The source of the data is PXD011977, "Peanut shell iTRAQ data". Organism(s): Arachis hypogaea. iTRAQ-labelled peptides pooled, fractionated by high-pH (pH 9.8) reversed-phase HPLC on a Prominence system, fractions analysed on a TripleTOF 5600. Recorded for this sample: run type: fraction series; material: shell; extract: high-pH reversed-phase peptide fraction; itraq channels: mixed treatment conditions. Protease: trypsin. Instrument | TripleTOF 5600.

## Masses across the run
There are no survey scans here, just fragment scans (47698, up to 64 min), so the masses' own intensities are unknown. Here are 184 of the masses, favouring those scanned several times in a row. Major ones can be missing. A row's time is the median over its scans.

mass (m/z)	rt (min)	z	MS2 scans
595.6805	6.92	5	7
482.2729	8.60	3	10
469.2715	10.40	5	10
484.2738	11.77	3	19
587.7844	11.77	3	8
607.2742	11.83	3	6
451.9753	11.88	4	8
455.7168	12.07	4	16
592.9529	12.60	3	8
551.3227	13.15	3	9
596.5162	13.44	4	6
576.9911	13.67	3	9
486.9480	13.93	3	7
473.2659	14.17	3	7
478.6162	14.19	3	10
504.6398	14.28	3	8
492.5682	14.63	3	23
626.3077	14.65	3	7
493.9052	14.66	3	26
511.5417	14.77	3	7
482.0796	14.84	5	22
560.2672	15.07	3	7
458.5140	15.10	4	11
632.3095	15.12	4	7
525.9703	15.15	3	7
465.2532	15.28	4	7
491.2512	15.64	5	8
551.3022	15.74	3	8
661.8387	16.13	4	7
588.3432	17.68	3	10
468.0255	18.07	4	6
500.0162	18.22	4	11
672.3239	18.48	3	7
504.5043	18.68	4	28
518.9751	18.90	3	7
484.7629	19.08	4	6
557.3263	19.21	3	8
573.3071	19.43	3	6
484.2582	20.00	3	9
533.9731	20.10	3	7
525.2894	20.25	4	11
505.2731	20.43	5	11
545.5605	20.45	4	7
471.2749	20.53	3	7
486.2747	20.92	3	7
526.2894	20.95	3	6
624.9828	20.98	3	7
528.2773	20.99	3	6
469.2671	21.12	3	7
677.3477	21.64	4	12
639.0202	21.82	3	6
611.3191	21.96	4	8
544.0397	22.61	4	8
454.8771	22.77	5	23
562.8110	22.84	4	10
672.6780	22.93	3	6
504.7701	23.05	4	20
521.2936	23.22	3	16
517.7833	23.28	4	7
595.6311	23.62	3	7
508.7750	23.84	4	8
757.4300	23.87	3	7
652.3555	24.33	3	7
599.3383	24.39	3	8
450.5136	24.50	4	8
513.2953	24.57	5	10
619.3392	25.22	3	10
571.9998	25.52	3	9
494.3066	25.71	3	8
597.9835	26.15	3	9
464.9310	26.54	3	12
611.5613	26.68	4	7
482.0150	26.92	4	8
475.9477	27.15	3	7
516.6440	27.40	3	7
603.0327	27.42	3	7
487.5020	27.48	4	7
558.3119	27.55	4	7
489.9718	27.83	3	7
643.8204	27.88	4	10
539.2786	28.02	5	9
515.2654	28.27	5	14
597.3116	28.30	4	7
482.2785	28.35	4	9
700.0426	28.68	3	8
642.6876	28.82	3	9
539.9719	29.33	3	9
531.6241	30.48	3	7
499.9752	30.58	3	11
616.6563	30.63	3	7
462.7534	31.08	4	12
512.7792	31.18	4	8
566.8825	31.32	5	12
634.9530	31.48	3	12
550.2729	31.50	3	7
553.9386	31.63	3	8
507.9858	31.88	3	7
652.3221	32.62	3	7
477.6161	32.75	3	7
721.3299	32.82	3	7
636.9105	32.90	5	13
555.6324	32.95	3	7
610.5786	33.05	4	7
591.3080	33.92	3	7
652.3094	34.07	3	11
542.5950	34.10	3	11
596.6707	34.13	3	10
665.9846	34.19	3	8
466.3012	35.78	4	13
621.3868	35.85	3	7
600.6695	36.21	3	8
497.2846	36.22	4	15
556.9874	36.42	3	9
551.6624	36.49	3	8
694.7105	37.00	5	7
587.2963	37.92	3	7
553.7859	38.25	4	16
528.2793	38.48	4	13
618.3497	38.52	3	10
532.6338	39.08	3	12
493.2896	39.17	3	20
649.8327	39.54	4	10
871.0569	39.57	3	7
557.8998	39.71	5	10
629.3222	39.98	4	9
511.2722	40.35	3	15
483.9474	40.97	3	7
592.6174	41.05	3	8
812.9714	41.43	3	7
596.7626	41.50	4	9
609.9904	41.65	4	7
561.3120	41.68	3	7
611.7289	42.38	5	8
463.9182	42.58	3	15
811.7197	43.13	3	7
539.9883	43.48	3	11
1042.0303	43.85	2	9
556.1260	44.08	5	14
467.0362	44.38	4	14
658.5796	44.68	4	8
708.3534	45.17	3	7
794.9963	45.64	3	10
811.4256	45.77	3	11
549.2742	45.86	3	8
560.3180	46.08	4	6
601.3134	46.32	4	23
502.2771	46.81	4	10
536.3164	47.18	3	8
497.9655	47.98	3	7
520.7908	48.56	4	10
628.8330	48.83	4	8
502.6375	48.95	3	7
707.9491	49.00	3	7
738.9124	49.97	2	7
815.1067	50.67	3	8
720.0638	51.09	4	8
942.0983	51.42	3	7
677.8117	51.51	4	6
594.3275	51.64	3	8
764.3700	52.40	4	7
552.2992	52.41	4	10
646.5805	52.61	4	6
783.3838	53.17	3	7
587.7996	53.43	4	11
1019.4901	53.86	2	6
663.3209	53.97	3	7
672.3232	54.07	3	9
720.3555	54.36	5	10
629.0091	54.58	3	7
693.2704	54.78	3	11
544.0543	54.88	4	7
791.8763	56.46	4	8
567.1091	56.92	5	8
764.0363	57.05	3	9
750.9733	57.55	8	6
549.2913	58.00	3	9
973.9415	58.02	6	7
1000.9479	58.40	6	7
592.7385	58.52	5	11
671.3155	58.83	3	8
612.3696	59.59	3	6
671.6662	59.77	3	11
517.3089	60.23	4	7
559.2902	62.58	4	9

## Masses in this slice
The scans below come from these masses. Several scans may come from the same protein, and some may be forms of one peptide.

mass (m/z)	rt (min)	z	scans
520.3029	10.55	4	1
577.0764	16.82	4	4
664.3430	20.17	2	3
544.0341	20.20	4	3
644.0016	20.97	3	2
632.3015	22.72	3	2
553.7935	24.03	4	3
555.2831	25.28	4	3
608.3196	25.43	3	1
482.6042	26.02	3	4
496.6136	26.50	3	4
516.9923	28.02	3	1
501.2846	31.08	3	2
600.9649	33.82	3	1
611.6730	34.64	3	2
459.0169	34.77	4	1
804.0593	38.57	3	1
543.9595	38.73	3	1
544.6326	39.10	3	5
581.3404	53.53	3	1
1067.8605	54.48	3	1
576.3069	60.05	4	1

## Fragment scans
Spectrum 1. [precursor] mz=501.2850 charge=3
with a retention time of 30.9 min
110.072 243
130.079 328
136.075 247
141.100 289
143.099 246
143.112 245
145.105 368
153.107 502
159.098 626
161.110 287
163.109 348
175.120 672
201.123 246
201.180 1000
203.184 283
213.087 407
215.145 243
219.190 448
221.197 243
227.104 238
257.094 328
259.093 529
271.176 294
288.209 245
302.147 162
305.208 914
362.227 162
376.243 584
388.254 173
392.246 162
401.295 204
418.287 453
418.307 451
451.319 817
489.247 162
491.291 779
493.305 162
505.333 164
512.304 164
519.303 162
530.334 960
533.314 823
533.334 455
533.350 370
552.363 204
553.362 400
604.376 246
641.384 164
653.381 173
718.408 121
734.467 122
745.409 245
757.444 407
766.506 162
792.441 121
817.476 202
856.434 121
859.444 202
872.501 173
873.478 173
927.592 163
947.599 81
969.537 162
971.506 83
Annotation: y4 = 530.334, b2 = 533.314, y1 = 175.120, b1 = 418.287, y6 = 757.444, y2-NH3 = 271.176, y2 = 288.209, b4 = 745.409, y3 = 401.295, b5 = 859.444, y7 = 872.501, a2 = 505.333, y4-H2O = 512.304, y8 = 969.537
Top hit: (itraq8)-IDPDNIEILR - almost certain, 99%
Protein: N-alpha-acetyltransferase (Ahy_B09g094773, A0A444XCT0)

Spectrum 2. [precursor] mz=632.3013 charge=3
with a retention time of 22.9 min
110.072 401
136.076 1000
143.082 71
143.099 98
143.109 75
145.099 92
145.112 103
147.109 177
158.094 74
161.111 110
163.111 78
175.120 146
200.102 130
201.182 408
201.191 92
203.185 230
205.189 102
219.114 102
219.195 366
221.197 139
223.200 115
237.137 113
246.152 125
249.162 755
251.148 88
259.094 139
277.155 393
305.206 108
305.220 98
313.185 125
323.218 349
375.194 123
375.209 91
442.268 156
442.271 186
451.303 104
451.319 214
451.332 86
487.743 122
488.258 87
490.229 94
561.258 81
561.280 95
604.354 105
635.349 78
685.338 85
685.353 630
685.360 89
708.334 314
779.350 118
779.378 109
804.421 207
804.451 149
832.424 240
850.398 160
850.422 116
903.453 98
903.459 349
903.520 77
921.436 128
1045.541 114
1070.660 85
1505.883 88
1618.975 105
Annotation: immonium H = 110.072, b6 = 903.459, y6 = 708.334, b5 = 832.424, a5 = 804.421, b1 = 442.271, y8 = 850.398, y1 = 175.120, y9 = 921.436, y2 = 246.152, y3 = 375.194, b7^2 = 487.743, b8 = 1045.541, y7 = 779.378, intact tag = 305.206, y9-H2O = 903.453, y4 = 490.229, b4 = 685.360, y5 = 561.258, y1-NH3 = 158.094
Top hit: (itraq8)-HAGDFAAAAAFADEAR - almost certain, 99%
Protein: N-alpha-acetyltransferase (Ahy_B09g094773, A0A444XCT0)

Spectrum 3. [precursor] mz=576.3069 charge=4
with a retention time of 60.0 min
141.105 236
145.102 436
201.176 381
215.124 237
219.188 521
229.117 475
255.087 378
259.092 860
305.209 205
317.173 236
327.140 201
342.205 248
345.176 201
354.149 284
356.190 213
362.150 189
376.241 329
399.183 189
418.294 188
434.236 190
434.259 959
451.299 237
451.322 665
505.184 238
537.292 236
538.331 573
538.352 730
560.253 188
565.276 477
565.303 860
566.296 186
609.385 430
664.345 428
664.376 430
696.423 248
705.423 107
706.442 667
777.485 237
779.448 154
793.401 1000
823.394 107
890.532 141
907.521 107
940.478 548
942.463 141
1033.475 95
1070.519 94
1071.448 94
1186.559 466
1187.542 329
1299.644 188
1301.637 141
Annotation: b4 = 793.401, b1 = 434.259, b2 = 565.303, y2 = 538.352, y4 = 706.442, y1 = 451.322, b5 = 940.478, VE internal = 229.117, b7 = 1186.559, y3 = 609.385, b3 = 664.376, DLL internal = 342.205, y5 = 777.485, a2 = 537.292, y3^2 = 305.209, b8 = 1299.644
Top hit: (itraq8)-EMVEFMDLLLAPASK(itraq8) - almost certain, 99%
Protein: Pyridine nucleotide-disulfide oxidoreductase domain-containing protein 2 (Ahy_A08g040484, A0A445BZB4)

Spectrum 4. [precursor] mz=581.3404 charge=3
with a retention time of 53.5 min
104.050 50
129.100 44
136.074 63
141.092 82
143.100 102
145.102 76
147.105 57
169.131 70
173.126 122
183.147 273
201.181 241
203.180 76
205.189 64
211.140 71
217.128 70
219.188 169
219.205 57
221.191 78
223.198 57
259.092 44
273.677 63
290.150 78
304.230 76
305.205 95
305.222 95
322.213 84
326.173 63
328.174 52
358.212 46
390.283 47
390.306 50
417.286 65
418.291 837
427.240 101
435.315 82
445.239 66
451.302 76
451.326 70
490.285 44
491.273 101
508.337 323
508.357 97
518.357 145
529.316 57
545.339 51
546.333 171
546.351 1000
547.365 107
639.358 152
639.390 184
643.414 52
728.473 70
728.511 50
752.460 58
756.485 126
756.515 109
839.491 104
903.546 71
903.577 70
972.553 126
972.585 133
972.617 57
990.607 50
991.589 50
Annotation: b2 = 546.351, b1 = 418.291, y2 = 508.337, PL-CO internal = 183.147, y3 = 639.390, a2 = 518.357, b6-H2O = 972.585, b4 = 756.485, y5 = 839.491, PL internal = 211.140, b5 = 903.546, y1 = 451.326, PLFS internal = 445.239, y4 = 752.460, b2-NH3 = 529.316, b3 = 643.414, immonium M = 104.050, a1 = 390.306, b6 = 990.607, PLF internal = 358.212
Top hit: (itraq8)-LQPLFSLMGK(itraq8) - almost certain, 99%
Protein: 3-hydroxyisobutyrate dehydrogenase-like 1, mitochondrial (Ahy_A03g014502, A0A445DY80)

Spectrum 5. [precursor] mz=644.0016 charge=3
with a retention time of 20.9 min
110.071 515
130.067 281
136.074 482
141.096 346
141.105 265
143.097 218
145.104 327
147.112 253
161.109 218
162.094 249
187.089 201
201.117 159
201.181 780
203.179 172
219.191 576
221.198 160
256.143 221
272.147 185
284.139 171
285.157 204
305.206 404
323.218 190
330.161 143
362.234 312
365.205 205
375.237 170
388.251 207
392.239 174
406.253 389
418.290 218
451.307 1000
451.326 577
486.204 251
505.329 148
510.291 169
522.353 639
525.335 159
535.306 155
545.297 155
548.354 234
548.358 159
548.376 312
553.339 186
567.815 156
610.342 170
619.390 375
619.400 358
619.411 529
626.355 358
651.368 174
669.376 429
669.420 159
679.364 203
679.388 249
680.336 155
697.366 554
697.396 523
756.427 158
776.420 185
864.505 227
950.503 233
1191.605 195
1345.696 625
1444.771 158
Annotation: y2 = 522.353, y1 = 451.326, y3 = 619.411, b4 = 697.396, b1 = 406.253, PWSD internal = 486.204, y6 = 950.503, b4-H2O = 679.364, b2 = 553.339, b5-H2O = 776.420, b3 = 610.342, a2 = 525.335, y10-H2O^2 = 680.336, b2-H2O = 535.306, y2-NH3 = 505.329
Top hit: (itraq8)-TFGSPWSDEPAK(itraq8) - almost certain, 99%
Protein: NOT2/NOT3/NOT5 C-terminal domain-containing protein (Ahy_A03g016805, A0A445E4I5)

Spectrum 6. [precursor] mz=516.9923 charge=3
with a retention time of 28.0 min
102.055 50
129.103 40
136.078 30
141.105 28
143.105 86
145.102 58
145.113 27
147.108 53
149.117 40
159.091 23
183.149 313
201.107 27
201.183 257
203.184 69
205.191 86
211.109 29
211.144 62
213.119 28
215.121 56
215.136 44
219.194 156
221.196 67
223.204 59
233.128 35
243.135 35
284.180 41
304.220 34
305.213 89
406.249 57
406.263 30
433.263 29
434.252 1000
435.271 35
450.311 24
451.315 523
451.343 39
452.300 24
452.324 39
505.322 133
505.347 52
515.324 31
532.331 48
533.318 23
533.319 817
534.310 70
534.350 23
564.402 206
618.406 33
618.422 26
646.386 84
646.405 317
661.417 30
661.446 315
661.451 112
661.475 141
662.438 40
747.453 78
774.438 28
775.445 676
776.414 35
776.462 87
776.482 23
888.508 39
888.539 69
Annotation: b1 = 434.252, b2 = 533.319, b4 = 775.445, y1 = 451.315, b3 = 646.405, LP-CO internal = 183.149, y2 = 564.402, a2 = 505.322, y3 = 661.451, intact tag = 305.213, a4 = 747.453, LP internal = 211.144, immonium E = 102.055, IE-CO internal = 215.136, y1+i = 452.324, IE internal = 243.135, a3 = 618.406
Top hit: (itraq8)-EVIELPIK(itraq8) - almost certain, 99%
Protein: AAA+ ATPase domain-containing protein (Ahy_A04g021650, A0A445DL53)

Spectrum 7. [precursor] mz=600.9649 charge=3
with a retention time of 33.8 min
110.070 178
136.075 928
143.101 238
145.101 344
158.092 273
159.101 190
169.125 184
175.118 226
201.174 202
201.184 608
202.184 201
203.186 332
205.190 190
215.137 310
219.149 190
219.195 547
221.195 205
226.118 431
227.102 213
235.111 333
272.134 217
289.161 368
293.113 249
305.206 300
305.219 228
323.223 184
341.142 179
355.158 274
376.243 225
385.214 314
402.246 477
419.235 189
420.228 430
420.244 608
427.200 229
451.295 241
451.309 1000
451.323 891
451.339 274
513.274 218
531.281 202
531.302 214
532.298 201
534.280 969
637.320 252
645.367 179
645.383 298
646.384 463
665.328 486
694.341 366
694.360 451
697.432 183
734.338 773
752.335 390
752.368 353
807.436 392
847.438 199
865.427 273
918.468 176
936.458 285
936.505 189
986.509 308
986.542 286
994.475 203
Annotation: b2 = 534.280, immonium Y = 136.075, b4-H2O = 734.338, b1 = 420.244, b3 = 665.328, y4 = 402.246, y6 = 694.360, y7 = 807.436, y3 = 289.161, b4 = 752.368, y4-NH3 = 385.214, intact tag = 305.206, y8 = 936.458, y1-NH3 = 158.092, b5 = 865.427, a3 = 637.320, YE internal = 293.113, y1 = 175.118, y5-H2O = 513.274, y3-NH3 = 272.134, b6 = 994.475, y5 = 531.281, b5-H2O = 847.438, y8-H2O = 918.468
Top hit: (itraq8)-DNMSLELYELGGR - almost certain, 99%
Protein: Glucose-6-phosphate 1-dehydrogenase (Ahy_A06g027291, A0A445CN56)

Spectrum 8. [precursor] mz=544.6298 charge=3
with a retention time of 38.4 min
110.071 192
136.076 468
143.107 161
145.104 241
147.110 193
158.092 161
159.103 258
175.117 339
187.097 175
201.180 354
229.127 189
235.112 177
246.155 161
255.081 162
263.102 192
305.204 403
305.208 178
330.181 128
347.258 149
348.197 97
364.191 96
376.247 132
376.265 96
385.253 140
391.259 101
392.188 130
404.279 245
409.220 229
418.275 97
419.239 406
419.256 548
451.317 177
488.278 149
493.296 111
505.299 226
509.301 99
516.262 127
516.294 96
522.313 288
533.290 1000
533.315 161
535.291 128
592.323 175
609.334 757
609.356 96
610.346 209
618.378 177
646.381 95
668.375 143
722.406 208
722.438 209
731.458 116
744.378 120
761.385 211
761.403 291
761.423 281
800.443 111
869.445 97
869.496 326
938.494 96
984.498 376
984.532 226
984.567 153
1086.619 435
Annotation: b2 = 533.290, y5 = 609.334, b1 = 419.256, immonium Y = 136.076, y8 = 984.498, y1 = 175.117, y7 = 869.496, b4 = 761.403, y4 = 522.313, y3 = 409.220, a2 = 505.299, y5+i = 610.346, y6 = 722.406, DF internal = 263.102, y2-NH3 = 229.127, intact tag = 305.208, a3 = 618.378, y5-NH3 = 592.323, y1-NH3 = 158.092, y2 = 246.155, y3-NH3 = 392.188, b2-NH3 = 516.262, b4-NH3 = 744.378, a1 = 391.259, SLY internal = 364.191, b3 = 646.381
Top hit: (itraq8)-NNIDFLSLYAR isolated at M+2 - almost certain, 99%
Protein: Pyruvate kinase (Ahy_B09g098675, A0A444XSJ2)

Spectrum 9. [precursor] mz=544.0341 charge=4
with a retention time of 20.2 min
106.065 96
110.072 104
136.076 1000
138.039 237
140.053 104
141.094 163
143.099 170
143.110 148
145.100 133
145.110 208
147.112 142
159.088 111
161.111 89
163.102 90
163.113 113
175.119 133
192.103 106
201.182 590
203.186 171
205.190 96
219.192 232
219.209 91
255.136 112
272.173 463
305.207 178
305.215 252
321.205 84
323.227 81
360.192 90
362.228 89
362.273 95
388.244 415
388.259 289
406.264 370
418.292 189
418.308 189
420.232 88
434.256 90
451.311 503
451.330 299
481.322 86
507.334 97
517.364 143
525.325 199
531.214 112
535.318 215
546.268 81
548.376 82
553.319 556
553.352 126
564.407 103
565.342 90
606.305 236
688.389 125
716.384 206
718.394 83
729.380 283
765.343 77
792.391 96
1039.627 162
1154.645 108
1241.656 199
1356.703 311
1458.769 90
Annotation: immonium Y = 136.076, b2 = 553.319, y1 = 451.311, b1 = 406.264, y9 = 1356.703, y10^2 = 729.380, intact tag = 305.215, b2-H2O = 535.318, b3 = 716.384, a2 = 525.325, y8 = 1241.656, y6 = 1039.627, a3 = 688.389, y7 = 1154.645, y2 = 564.407
Top hit: (itraq8)-TFYTDSN(deam)GRDFIK(itraq8) - highly likely, 85% / (itraq8)-TFYTDSNGRDFIK(itraq8) isolated at M+1 - less likely, 10%
The extra dalton could be deamidation or an isotope peak.
Protein: Alpha-mannosidase (Ahy_A06g029474, A0A445CTA4)

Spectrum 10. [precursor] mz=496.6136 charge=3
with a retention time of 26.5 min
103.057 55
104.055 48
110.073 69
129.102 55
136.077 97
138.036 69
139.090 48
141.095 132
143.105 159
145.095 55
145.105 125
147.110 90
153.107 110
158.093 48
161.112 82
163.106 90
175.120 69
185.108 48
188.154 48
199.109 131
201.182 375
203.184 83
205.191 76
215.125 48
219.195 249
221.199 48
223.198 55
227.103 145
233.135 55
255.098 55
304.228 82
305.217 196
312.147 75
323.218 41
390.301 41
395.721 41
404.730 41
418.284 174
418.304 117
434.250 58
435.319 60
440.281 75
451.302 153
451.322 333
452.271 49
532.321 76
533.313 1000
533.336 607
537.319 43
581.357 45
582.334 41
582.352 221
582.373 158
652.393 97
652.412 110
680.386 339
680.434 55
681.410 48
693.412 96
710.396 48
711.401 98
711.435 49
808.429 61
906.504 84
Annotation: b2 = 533.313, b3 = 680.386, y1 = 451.322, y2 = 582.352, intact tag = 305.217, b1 = 418.304, y3 = 711.401, a3 = 652.393, y3-H2O = 693.412, b5 = 906.504, y4 = 808.429, immonium M = 104.055, a1 = 390.301, y4-H2O^2 = 395.721, y4^2 = 404.730
Top hit: (itraq8)-LDFPEMK(itraq8) - almost certain, 99%
Protein: Lactoylglutathione lyase (Ahy_B03g068572, A0A445AAF6)

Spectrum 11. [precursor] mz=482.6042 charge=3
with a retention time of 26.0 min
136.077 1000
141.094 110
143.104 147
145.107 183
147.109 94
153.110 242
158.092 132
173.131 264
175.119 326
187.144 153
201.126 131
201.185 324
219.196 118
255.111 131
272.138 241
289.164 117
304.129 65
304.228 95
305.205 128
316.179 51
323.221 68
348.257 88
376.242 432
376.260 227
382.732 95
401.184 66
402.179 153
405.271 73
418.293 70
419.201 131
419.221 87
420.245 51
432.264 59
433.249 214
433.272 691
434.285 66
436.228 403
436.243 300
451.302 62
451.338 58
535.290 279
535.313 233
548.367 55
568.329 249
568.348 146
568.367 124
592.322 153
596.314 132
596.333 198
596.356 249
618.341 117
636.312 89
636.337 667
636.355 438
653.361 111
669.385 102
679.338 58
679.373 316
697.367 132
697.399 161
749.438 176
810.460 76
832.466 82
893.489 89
Annotation: immonium Y = 136.077, b2 = 433.272, y5 = 636.355, b1 = 376.242, y3 = 436.228, y1 = 175.119, b4-H2O = 679.373, y4 = 535.290, TV-CO internal = 173.131, y2-NH3 = 272.138, b3 = 596.333, y6 = 749.438, a3 = 568.348, y1-NH3 = 158.092, b4 = 697.367, TV internal = 201.126, y3-NH3 = 419.201, y2 = 289.164, y5-H2O = 618.341, a4 = 669.385, b6-H2O = 893.489, a1 = 348.257, y7-H2O = 832.466, b5 = 810.460, a2 = 405.271
Top hit: (itraq8)-AGYTLTVFNR - almost certain, 99%
Protein: 3-hydroxyisobutyrate dehydrogenase-like 1, mitochondrial (Ahy_A03g014502, A0A445DY80)

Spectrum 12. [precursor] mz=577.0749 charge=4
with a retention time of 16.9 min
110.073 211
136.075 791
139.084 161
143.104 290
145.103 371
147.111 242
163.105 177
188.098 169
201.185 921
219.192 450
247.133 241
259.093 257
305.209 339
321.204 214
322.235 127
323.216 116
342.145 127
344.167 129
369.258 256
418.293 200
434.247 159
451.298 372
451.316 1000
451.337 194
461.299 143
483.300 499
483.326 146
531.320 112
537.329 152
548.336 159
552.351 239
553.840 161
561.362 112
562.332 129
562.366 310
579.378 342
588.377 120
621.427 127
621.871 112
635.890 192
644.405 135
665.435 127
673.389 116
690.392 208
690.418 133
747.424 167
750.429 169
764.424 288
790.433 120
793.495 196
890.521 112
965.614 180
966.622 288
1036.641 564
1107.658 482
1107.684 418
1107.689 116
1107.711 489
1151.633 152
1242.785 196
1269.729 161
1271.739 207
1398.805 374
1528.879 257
Annotation: y1 = 451.316, immonium Y = 136.075, b4 = 1036.641, b7 = 1398.805, y2 = 579.378, intact tag = 305.209, y2-NH3 = 562.366, b8^2 = 764.424, b1^2 = 369.258, b6^2 = 635.890, b3 = 965.614, b3^2 = 483.326, y3-NH3 = 690.418, b5 = 1107.689, y2-H2O = 561.362
Top hit: (itraq8)-K(itraq8)LDAAYQEAQQK(itraq8) - almost certain, 99%
Protein: YTH domain-containing family protein (Ahy_B03g063380, A0A444ZX60)

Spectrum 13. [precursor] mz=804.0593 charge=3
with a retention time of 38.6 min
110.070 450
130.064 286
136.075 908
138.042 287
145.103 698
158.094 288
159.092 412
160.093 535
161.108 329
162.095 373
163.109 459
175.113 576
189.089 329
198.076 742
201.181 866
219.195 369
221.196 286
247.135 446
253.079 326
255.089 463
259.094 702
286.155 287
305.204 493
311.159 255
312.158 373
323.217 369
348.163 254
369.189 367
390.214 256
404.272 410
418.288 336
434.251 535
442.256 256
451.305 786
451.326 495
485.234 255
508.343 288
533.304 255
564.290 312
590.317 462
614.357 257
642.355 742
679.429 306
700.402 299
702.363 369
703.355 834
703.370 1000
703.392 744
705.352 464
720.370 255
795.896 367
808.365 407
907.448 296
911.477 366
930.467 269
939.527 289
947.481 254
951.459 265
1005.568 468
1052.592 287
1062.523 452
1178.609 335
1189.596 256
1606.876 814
Annotation: b3 = 642.355, y1 = 175.113, b1 = 434.251, y7 = 705.352, y6 = 590.317, y10 = 1062.523, immonium H = 110.070, b11^2 = 795.896, b6 = 939.527, y1-NH3 = 158.094, b7 = 1052.592, b2^2 = 286.155, y9-NH3 = 930.467, a3 = 614.357, y4 = 390.214, y9 = 947.481
Top hit: (itraq8)-EHAPSIIFM(ox)DEIDSIGSAR isolated at M+2 - almost certain, 99%
Protein: AAA+ ATPase domain-containing protein (Ahy_A04g021650, A0A445DL53)

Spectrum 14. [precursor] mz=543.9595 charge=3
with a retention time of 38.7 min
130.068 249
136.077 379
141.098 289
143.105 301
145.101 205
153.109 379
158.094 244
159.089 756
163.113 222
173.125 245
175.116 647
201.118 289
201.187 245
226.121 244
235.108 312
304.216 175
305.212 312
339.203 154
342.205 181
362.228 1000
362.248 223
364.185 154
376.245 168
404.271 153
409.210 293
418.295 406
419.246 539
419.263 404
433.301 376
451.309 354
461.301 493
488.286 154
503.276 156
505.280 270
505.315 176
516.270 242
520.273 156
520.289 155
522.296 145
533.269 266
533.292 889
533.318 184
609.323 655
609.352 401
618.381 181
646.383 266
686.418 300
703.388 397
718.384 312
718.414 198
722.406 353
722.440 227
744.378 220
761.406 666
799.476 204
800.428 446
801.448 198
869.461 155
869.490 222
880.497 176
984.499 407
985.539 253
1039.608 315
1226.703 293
Annotation: b2 = 533.292, b4 = 761.406, y5 = 609.323, y1 = 175.116, y8 = 984.499, b1 = 419.263, immonium Y = 136.077, y6 = 722.406, intact tag = 305.212, y3 = 409.210, y4-NH3 = 505.280, b3 = 646.383, y1-NH3 = 158.094, b2-NH3 = 516.270, y7 = 869.490, b4-NH3 = 744.378, a3 = 618.381, SLY internal = 364.185, y4 = 522.296
Top hit: (itraq8)-NNIDFLSLYAR - almost certain, 99%
Protein: Pyruvate kinase (Ahy_B09g098675, A0A444XSJ2)

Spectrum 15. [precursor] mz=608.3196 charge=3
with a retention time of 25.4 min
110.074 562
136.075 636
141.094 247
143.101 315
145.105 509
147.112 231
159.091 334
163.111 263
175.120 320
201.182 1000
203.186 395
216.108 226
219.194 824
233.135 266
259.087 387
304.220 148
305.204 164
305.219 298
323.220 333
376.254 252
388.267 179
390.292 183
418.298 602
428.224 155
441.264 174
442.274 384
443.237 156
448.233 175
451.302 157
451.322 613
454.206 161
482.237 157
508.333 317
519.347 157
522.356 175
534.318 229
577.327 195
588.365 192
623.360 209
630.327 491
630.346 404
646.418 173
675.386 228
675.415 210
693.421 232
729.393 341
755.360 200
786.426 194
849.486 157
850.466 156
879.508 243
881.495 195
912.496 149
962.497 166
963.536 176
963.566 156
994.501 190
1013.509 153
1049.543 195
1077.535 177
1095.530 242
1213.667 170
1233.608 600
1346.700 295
Annotation: b1 = 418.298, b10-NH3 = 1233.608, y7 = 630.327, y8 = 729.393, y1 = 175.120, b12-H2O = 1346.700, b4 = 693.421, b4-H2O = 675.386, b3-H2O = 588.365, a1 = 390.292, b8-NH3 = 1077.535, b7 = 963.536, b2 = 519.347, b6 = 849.486
Top hit: (itraq8)-ITSSVGNMVGGGNLGR - highly likely, 95%
Protein: NOT2/NOT3/NOT5 C-terminal domain-containing protein (Ahy_A03g016805, A0A445E4I5)

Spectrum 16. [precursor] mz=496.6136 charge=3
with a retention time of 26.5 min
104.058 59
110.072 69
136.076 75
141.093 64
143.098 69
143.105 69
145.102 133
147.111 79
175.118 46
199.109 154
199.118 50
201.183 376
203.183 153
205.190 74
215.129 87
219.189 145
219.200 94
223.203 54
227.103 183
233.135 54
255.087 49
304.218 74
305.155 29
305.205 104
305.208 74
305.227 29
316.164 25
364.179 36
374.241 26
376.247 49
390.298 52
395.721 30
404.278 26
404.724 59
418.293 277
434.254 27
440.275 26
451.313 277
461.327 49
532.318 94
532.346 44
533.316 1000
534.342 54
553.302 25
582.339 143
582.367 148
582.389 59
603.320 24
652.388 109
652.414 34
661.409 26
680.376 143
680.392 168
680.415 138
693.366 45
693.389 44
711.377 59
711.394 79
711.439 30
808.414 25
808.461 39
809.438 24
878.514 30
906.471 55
The same precursor as scan 10 and at about the same time. The peaks in common include that scan's b2, b3, y1, y3 and y4^2.
Annotation: b2 = 533.316, y1 = 451.313, b1 = 418.293, b3 = 680.392, y2 = 582.367, a3 = 652.388, y3 = 711.394, intact tag = 305.208, y4^2 = 404.724, b5 = 906.471, a1 = 390.298, y3-H2O = 693.389, y4 = 808.461, y4-H2O^2 = 395.721
Top hit: (itraq8)-LDFPEMK(itraq8) - almost certain, 99%
Protein: Lactoylglutathione lyase (Ahy_B03g068572, A0A445AAF6)

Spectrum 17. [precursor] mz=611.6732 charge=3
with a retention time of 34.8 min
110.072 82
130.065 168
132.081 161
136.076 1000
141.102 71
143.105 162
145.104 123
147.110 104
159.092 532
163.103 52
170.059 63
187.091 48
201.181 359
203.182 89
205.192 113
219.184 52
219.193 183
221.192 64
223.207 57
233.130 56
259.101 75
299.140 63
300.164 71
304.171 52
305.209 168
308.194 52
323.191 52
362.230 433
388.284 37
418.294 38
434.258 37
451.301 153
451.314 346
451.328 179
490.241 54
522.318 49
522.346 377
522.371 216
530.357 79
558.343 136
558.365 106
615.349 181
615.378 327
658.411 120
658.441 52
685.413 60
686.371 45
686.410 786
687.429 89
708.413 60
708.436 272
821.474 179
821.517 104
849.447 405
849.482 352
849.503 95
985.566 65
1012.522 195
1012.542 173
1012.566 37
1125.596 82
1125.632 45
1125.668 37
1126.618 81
Annotation: immonium Y = 136.076, b5 = 686.410, immonium W = 159.092, b1 = 362.230, y2 = 522.346, b6 = 849.482, y1 = 451.314, b4 = 615.378, y3 = 708.436, a6 = 821.474, b7 = 1012.542, intact tag = 305.209, a5 = 658.411, b3 = 558.365, y4 = 821.517, a3 = 530.357, b8 = 1125.632
Top hit: (itraq8)-GPVGAYYLWAK(itraq8) - almost certain, 99%
Protein: Glucose-6-phosphate 1-dehydrogenase (Ahy_A06g027291, A0A445CN56)

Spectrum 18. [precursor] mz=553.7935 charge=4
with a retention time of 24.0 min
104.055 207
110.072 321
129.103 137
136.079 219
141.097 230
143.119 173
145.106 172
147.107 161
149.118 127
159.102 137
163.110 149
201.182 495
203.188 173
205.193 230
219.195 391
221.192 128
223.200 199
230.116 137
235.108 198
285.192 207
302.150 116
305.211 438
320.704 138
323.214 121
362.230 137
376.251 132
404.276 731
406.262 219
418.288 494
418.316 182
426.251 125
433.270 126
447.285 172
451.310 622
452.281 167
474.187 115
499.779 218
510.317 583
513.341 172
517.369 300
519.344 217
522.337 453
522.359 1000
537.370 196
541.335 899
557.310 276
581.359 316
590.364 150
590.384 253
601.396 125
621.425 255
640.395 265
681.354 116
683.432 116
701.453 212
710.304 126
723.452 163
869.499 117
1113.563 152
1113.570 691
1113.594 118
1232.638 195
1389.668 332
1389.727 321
Annotation: y2 = 522.359, b2 = 541.335, b1 = 404.276, y1 = 451.310, intact tag = 305.211, b9 = 1389.668, immonium H = 110.072, b7^2 = 557.310, b3 = 640.395, y3 = 621.425, b6^2 = 499.779, immonium M = 104.055, a2 = 513.341, b4-H2O = 723.452, b3^2 = 320.704, b4-H2O^2 = 362.230, b5-H2O^2 = 426.251, b7 = 1113.594, b5 = 869.499, MAV internal = 302.150
Top hit: (itraq8)-VHVTQEDFEMAVAK(itraq8) - almost certain, 99%
Protein: AAA+ ATPase domain-containing protein (Ahy_A04g021650, A0A445DL53)

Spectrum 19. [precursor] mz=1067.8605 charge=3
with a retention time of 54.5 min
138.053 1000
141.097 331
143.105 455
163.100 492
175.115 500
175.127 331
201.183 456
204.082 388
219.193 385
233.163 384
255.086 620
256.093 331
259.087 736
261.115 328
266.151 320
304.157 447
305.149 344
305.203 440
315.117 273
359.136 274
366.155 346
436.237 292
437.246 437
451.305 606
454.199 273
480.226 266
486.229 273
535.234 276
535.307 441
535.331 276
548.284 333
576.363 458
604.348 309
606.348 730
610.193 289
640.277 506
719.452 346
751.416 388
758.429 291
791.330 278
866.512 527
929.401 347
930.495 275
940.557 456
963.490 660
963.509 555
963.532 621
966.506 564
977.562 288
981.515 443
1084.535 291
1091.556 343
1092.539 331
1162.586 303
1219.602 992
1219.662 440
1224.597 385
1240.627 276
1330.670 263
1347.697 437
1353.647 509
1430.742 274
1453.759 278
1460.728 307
Annotation: y12 = 1219.602, b3 = 606.348, b6-H2O = 963.532, y8 = 963.509, b5 = 866.512, b9 = 1353.647, y1 = 175.115, b6 = 981.515, intact tag = 305.203, y13 = 1347.697, b8 = 1224.597, b4 = 719.452, y10 = 1091.556, y14 = 1460.728, y11 = 1162.586, b1 = 436.237, b2 = 535.331, y13-NH3 = 1330.670
Top hit: (itraq8)-MVALFDNEEVGSGSIQGAGAPTMFQAIR isolated at M+1 - almost certain, 98%
Protein: a variant or close relative of Aspartyl aminopeptidase (Ahy_B01g054211, A0A445ATI1)

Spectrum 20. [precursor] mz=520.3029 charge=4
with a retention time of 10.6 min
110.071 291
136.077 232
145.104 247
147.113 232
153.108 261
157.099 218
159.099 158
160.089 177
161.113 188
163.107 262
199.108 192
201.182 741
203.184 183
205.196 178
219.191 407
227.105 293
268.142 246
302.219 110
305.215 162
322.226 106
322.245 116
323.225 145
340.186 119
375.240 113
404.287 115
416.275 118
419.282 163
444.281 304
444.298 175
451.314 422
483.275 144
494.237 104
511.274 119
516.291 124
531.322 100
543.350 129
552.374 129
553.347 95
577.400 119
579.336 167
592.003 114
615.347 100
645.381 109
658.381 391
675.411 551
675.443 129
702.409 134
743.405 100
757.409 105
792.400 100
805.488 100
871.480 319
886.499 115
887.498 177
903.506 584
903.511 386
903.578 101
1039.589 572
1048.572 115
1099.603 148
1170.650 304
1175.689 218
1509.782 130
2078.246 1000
Annotation: b3 = 675.411, y1 = 451.314, b3-NH3 = 658.381, b5 = 903.511, b7-NH3 = 1170.650, y7 = 1175.689, y7-H2O^2 = 579.336, intact tag = 305.215, y9^2 = 702.409, b10-NH3 = 1509.782, b2-NH3 = 543.350, y2 = 552.374, b6^2 = 516.291, PEL internal = 340.186, b5-NH3 = 886.499
Top hit: (itraq8)-RVDLDQRPELTK(itraq8) - highly likely, 90%
Protein: Protein transport protein Sec24-like (Ahy_B06g080897, A0A444YJC7)

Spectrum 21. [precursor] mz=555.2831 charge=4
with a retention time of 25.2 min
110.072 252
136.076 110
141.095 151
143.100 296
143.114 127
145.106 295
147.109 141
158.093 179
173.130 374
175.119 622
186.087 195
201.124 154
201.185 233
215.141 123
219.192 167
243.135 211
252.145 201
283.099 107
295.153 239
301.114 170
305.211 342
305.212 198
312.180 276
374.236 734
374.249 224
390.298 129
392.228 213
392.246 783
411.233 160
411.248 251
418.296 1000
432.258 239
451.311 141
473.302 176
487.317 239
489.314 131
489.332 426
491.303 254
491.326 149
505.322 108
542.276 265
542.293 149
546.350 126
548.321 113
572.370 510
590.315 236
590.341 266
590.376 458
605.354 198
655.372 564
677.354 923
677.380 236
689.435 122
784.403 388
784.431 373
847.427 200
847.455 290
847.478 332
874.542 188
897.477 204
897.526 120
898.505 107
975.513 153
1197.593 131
Annotation: b1 = 392.246, y1 = 175.119, y5 = 655.372, y6 = 784.403, y2 = 312.180, b2 = 491.303, immonium H = 110.072, y3 = 411.248, y2-NH3 = 295.153, y10-H2O^2 = 590.315, y7 = 897.477, intact tag = 305.212, b4 = 605.354, y1-NH3 = 158.093, b2-H2O = 473.302, DGQ internal = 301.114, y4 = 542.293, y10 = 1197.593, b3 = 548.321
Top hit: (itraq8)-SVGGSSLEDGQIELMVHR - almost certain, 99%
Protein: Alpha-mannosidase (Ahy_A06g029474, A0A445CTA4)

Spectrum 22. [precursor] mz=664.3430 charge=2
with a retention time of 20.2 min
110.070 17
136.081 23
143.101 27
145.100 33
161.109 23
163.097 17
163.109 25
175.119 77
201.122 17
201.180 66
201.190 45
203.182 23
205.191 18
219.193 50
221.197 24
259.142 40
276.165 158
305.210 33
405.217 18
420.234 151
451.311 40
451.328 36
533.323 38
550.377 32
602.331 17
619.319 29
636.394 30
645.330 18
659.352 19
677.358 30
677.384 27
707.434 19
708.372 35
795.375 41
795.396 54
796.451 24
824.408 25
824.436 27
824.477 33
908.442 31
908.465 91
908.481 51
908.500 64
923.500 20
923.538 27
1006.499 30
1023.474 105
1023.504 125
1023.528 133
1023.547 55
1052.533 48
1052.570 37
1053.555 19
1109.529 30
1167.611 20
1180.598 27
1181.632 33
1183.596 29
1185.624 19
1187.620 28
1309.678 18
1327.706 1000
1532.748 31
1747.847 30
Annotation: precursor = 1327.706, y2 = 276.165, b1 = 420.234, y1 = 175.119, y7 = 795.396, y8 = 908.481, y2-NH3 = 259.142, b2 = 533.323, b7 = 1052.570, y6 = 708.372, intact tag = 305.210, b5 = 824.436, b4 = 677.384, a5 = 796.451, b6 = 923.500, b4-H2O = 659.352, y3 = 405.217, b3-H2O = 602.331
Top hit: (itraq8)-DLSGFVETR - almost certain, 99%
Protein: N-alpha-acetyltransferase (Ahy_B09g094773, A0A444XCT0)

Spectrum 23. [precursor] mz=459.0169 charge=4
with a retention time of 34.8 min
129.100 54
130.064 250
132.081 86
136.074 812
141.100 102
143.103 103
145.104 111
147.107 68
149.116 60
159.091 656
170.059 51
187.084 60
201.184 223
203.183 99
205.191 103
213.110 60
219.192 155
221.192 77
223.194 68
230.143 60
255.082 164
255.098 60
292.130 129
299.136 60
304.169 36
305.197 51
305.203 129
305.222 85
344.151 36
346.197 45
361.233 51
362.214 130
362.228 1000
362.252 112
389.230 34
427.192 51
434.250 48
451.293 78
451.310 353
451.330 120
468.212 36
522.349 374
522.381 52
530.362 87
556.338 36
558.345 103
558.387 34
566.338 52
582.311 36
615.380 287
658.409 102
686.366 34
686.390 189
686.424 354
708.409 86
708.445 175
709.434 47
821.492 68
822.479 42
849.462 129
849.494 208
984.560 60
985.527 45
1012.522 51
The same neutral mass as scan 17, in a different charge state and at about the same time. Recurring here: that scan's b1, b4, b5, b6, b7, y1, y2 and y3.
Annotation: b1 = 362.228, immonium Y = 136.074, immonium W = 159.091, y2 = 522.349, b5 = 686.424, y1 = 451.310, b4 = 615.380, y3 = 708.445, b6 = 849.462, intact tag = 305.203, b3 = 558.345, a5 = 658.409, a3 = 530.362, y4 = 821.492, y5 = 984.560, b7 = 1012.522, y3-NH3^2 = 346.197
Top hit: (itraq8)-GPVGAYYLWAK(itraq8) - almost certain, 99%
Protein: Glucose-6-phosphate 1-dehydrogenase (Ahy_A06g027291, A0A445CN56)

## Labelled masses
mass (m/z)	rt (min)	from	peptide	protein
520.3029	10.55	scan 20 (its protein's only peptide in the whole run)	(itraq8)-RVDLDQRPELTK(itraq8)	Protein transport protein Sec24-like (A0A444YJC7) (rests on one peptide)
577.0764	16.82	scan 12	(itraq8)-K(itraq8)LDAAYQEAQQK(itraq8)	YTH domain-containing family protein (A0A444ZX60)
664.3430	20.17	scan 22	(itraq8)-DLSGFVETR	N-alpha-acetyltransferase (A0A444XCT0)
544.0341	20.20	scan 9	(itraq8)-TFYTDSN(deam)GRDFIK(itraq8)	Alpha-mannosidase (A0A445CTA4)
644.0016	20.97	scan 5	(itraq8)-TFGSPWSDEPAK(itraq8)	NOT2/NOT3/NOT5 C-terminal domain-containing protein (A0A445E4I5)
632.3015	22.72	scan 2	(itraq8)-HAGDFAAAAAFADEAR	N-alpha-acetyltransferase (A0A444XCT0)
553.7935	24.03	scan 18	(itraq8)-VHVTQEDFEMAVAK(itraq8)	AAA+ ATPase domain-containing protein (A0A445DL53)
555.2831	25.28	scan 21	(itraq8)-SVGGSSLEDGQIELMVHR	Alpha-mannosidase (A0A445CTA4)
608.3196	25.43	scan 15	(itraq8)-ITSSVGNMVGGGNLGR	NOT2/NOT3/NOT5 C-terminal domain-containing protein (A0A445E4I5)
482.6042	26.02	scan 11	(itraq8)-AGYTLTVFNR	3-hydroxyisobutyrate dehydrogenase-like 1, mitochondrial (A0A445DY80)
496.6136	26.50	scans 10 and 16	(itraq8)-LDFPEMK(itraq8)	Lactoylglutathione lyase (A0A445AAF6)
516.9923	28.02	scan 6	(itraq8)-EVIELPIK(itraq8)	AAA+ ATPase domain-containing protein (A0A445DL53)
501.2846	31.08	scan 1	(itraq8)-IDPDNIEILR	N-alpha-acetyltransferase (A0A444XCT0)
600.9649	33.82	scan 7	(itraq8)-DNMSLELYELGGR	Glucose-6-phosphate 1-dehydrogenase (A0A445CN56)
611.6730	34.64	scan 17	(itraq8)-GPVGAYYLWAK(itraq8)	Glucose-6-phosphate 1-dehydrogenase (A0A445CN56)
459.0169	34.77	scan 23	(itraq8)-GPVGAYYLWAK(itraq8)	Glucose-6-phosphate 1-dehydrogenase (A0A445CN56)
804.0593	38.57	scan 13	(itraq8)-EHAPSIIFM(ox)DEIDSIGSAR isolated at M+2	AAA+ ATPase domain-containing protein (A0A445DL53)
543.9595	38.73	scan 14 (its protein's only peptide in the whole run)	(itraq8)-NNIDFLSLYAR	Pyruvate kinase (A0A444XSJ2) (rests on one peptide)
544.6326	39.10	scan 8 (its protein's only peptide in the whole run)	(itraq8)-NNIDFLSLYAR isolated at M+2	Pyruvate kinase (A0A444XSJ2) (rests on one peptide)
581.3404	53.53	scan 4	(itraq8)-LQPLFSLMGK(itraq8)	3-hydroxyisobutyrate dehydrogenase-like 1, mitochondrial (A0A445DY80)
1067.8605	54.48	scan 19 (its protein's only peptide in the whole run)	(itraq8)-MVALFDNEEVGSGSIQGAGAPTMFQAIR isolated at M+1	a variant or close relative of Aspartyl aminopeptidase (A0A445ATI1) (rests on one peptide)
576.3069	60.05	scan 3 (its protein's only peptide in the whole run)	(itraq8)-EMVEFMDLLLAPASK(itraq8)	Pyridine nucleotide-disulfide oxidoreductase domain-containing protein 2 (A0A445BZB4) (rests on one peptide)

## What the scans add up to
- Scans 1, 2 and 22: 3 peptides of N-alpha-acetyltransferase (Ahy_B09g094773, A0A444XCT0). These scans cover residues 106-115, 126-134 and 426-441 of its 901 residues.
- Scans 4 and 11: 2 peptides of 3-hydroxyisobutyrate dehydrogenase-like 1, mitochondrial (Ahy_A03g014502, A0A445DY80). These scans cover residues 56-65 and 181-190 of its 333 residues.
- Scans 5 and 15: 2 peptides of NOT2/NOT3/NOT5 C-terminal domain-containing protein (Ahy_A03g016805, A0A445E4I5). These scans cover residues 273-288 and 623-634 of its 753 residues.
- Scans 6, 13 and 18: 3 peptides of AAA+ ATPase domain-containing protein (Ahy_A04g021650, A0A445DL53). These scans cover residues 168-175, 245-263 and 382-395 of its 412 residues.
- Scans 7, 17 and 23: 2 peptides of Glucose-6-phosphate 1-dehydrogenase (Ahy_A06g027291, A0A445CN56). These scans cover residues 1058-1081 of its 1089 residues.
- Scans 9 and 21: 2 peptides of Alpha-mannosidase (Ahy_A06g029474, A0A445CTA4). These scans cover residues 734-746 and 790-807 of its 1020 residues.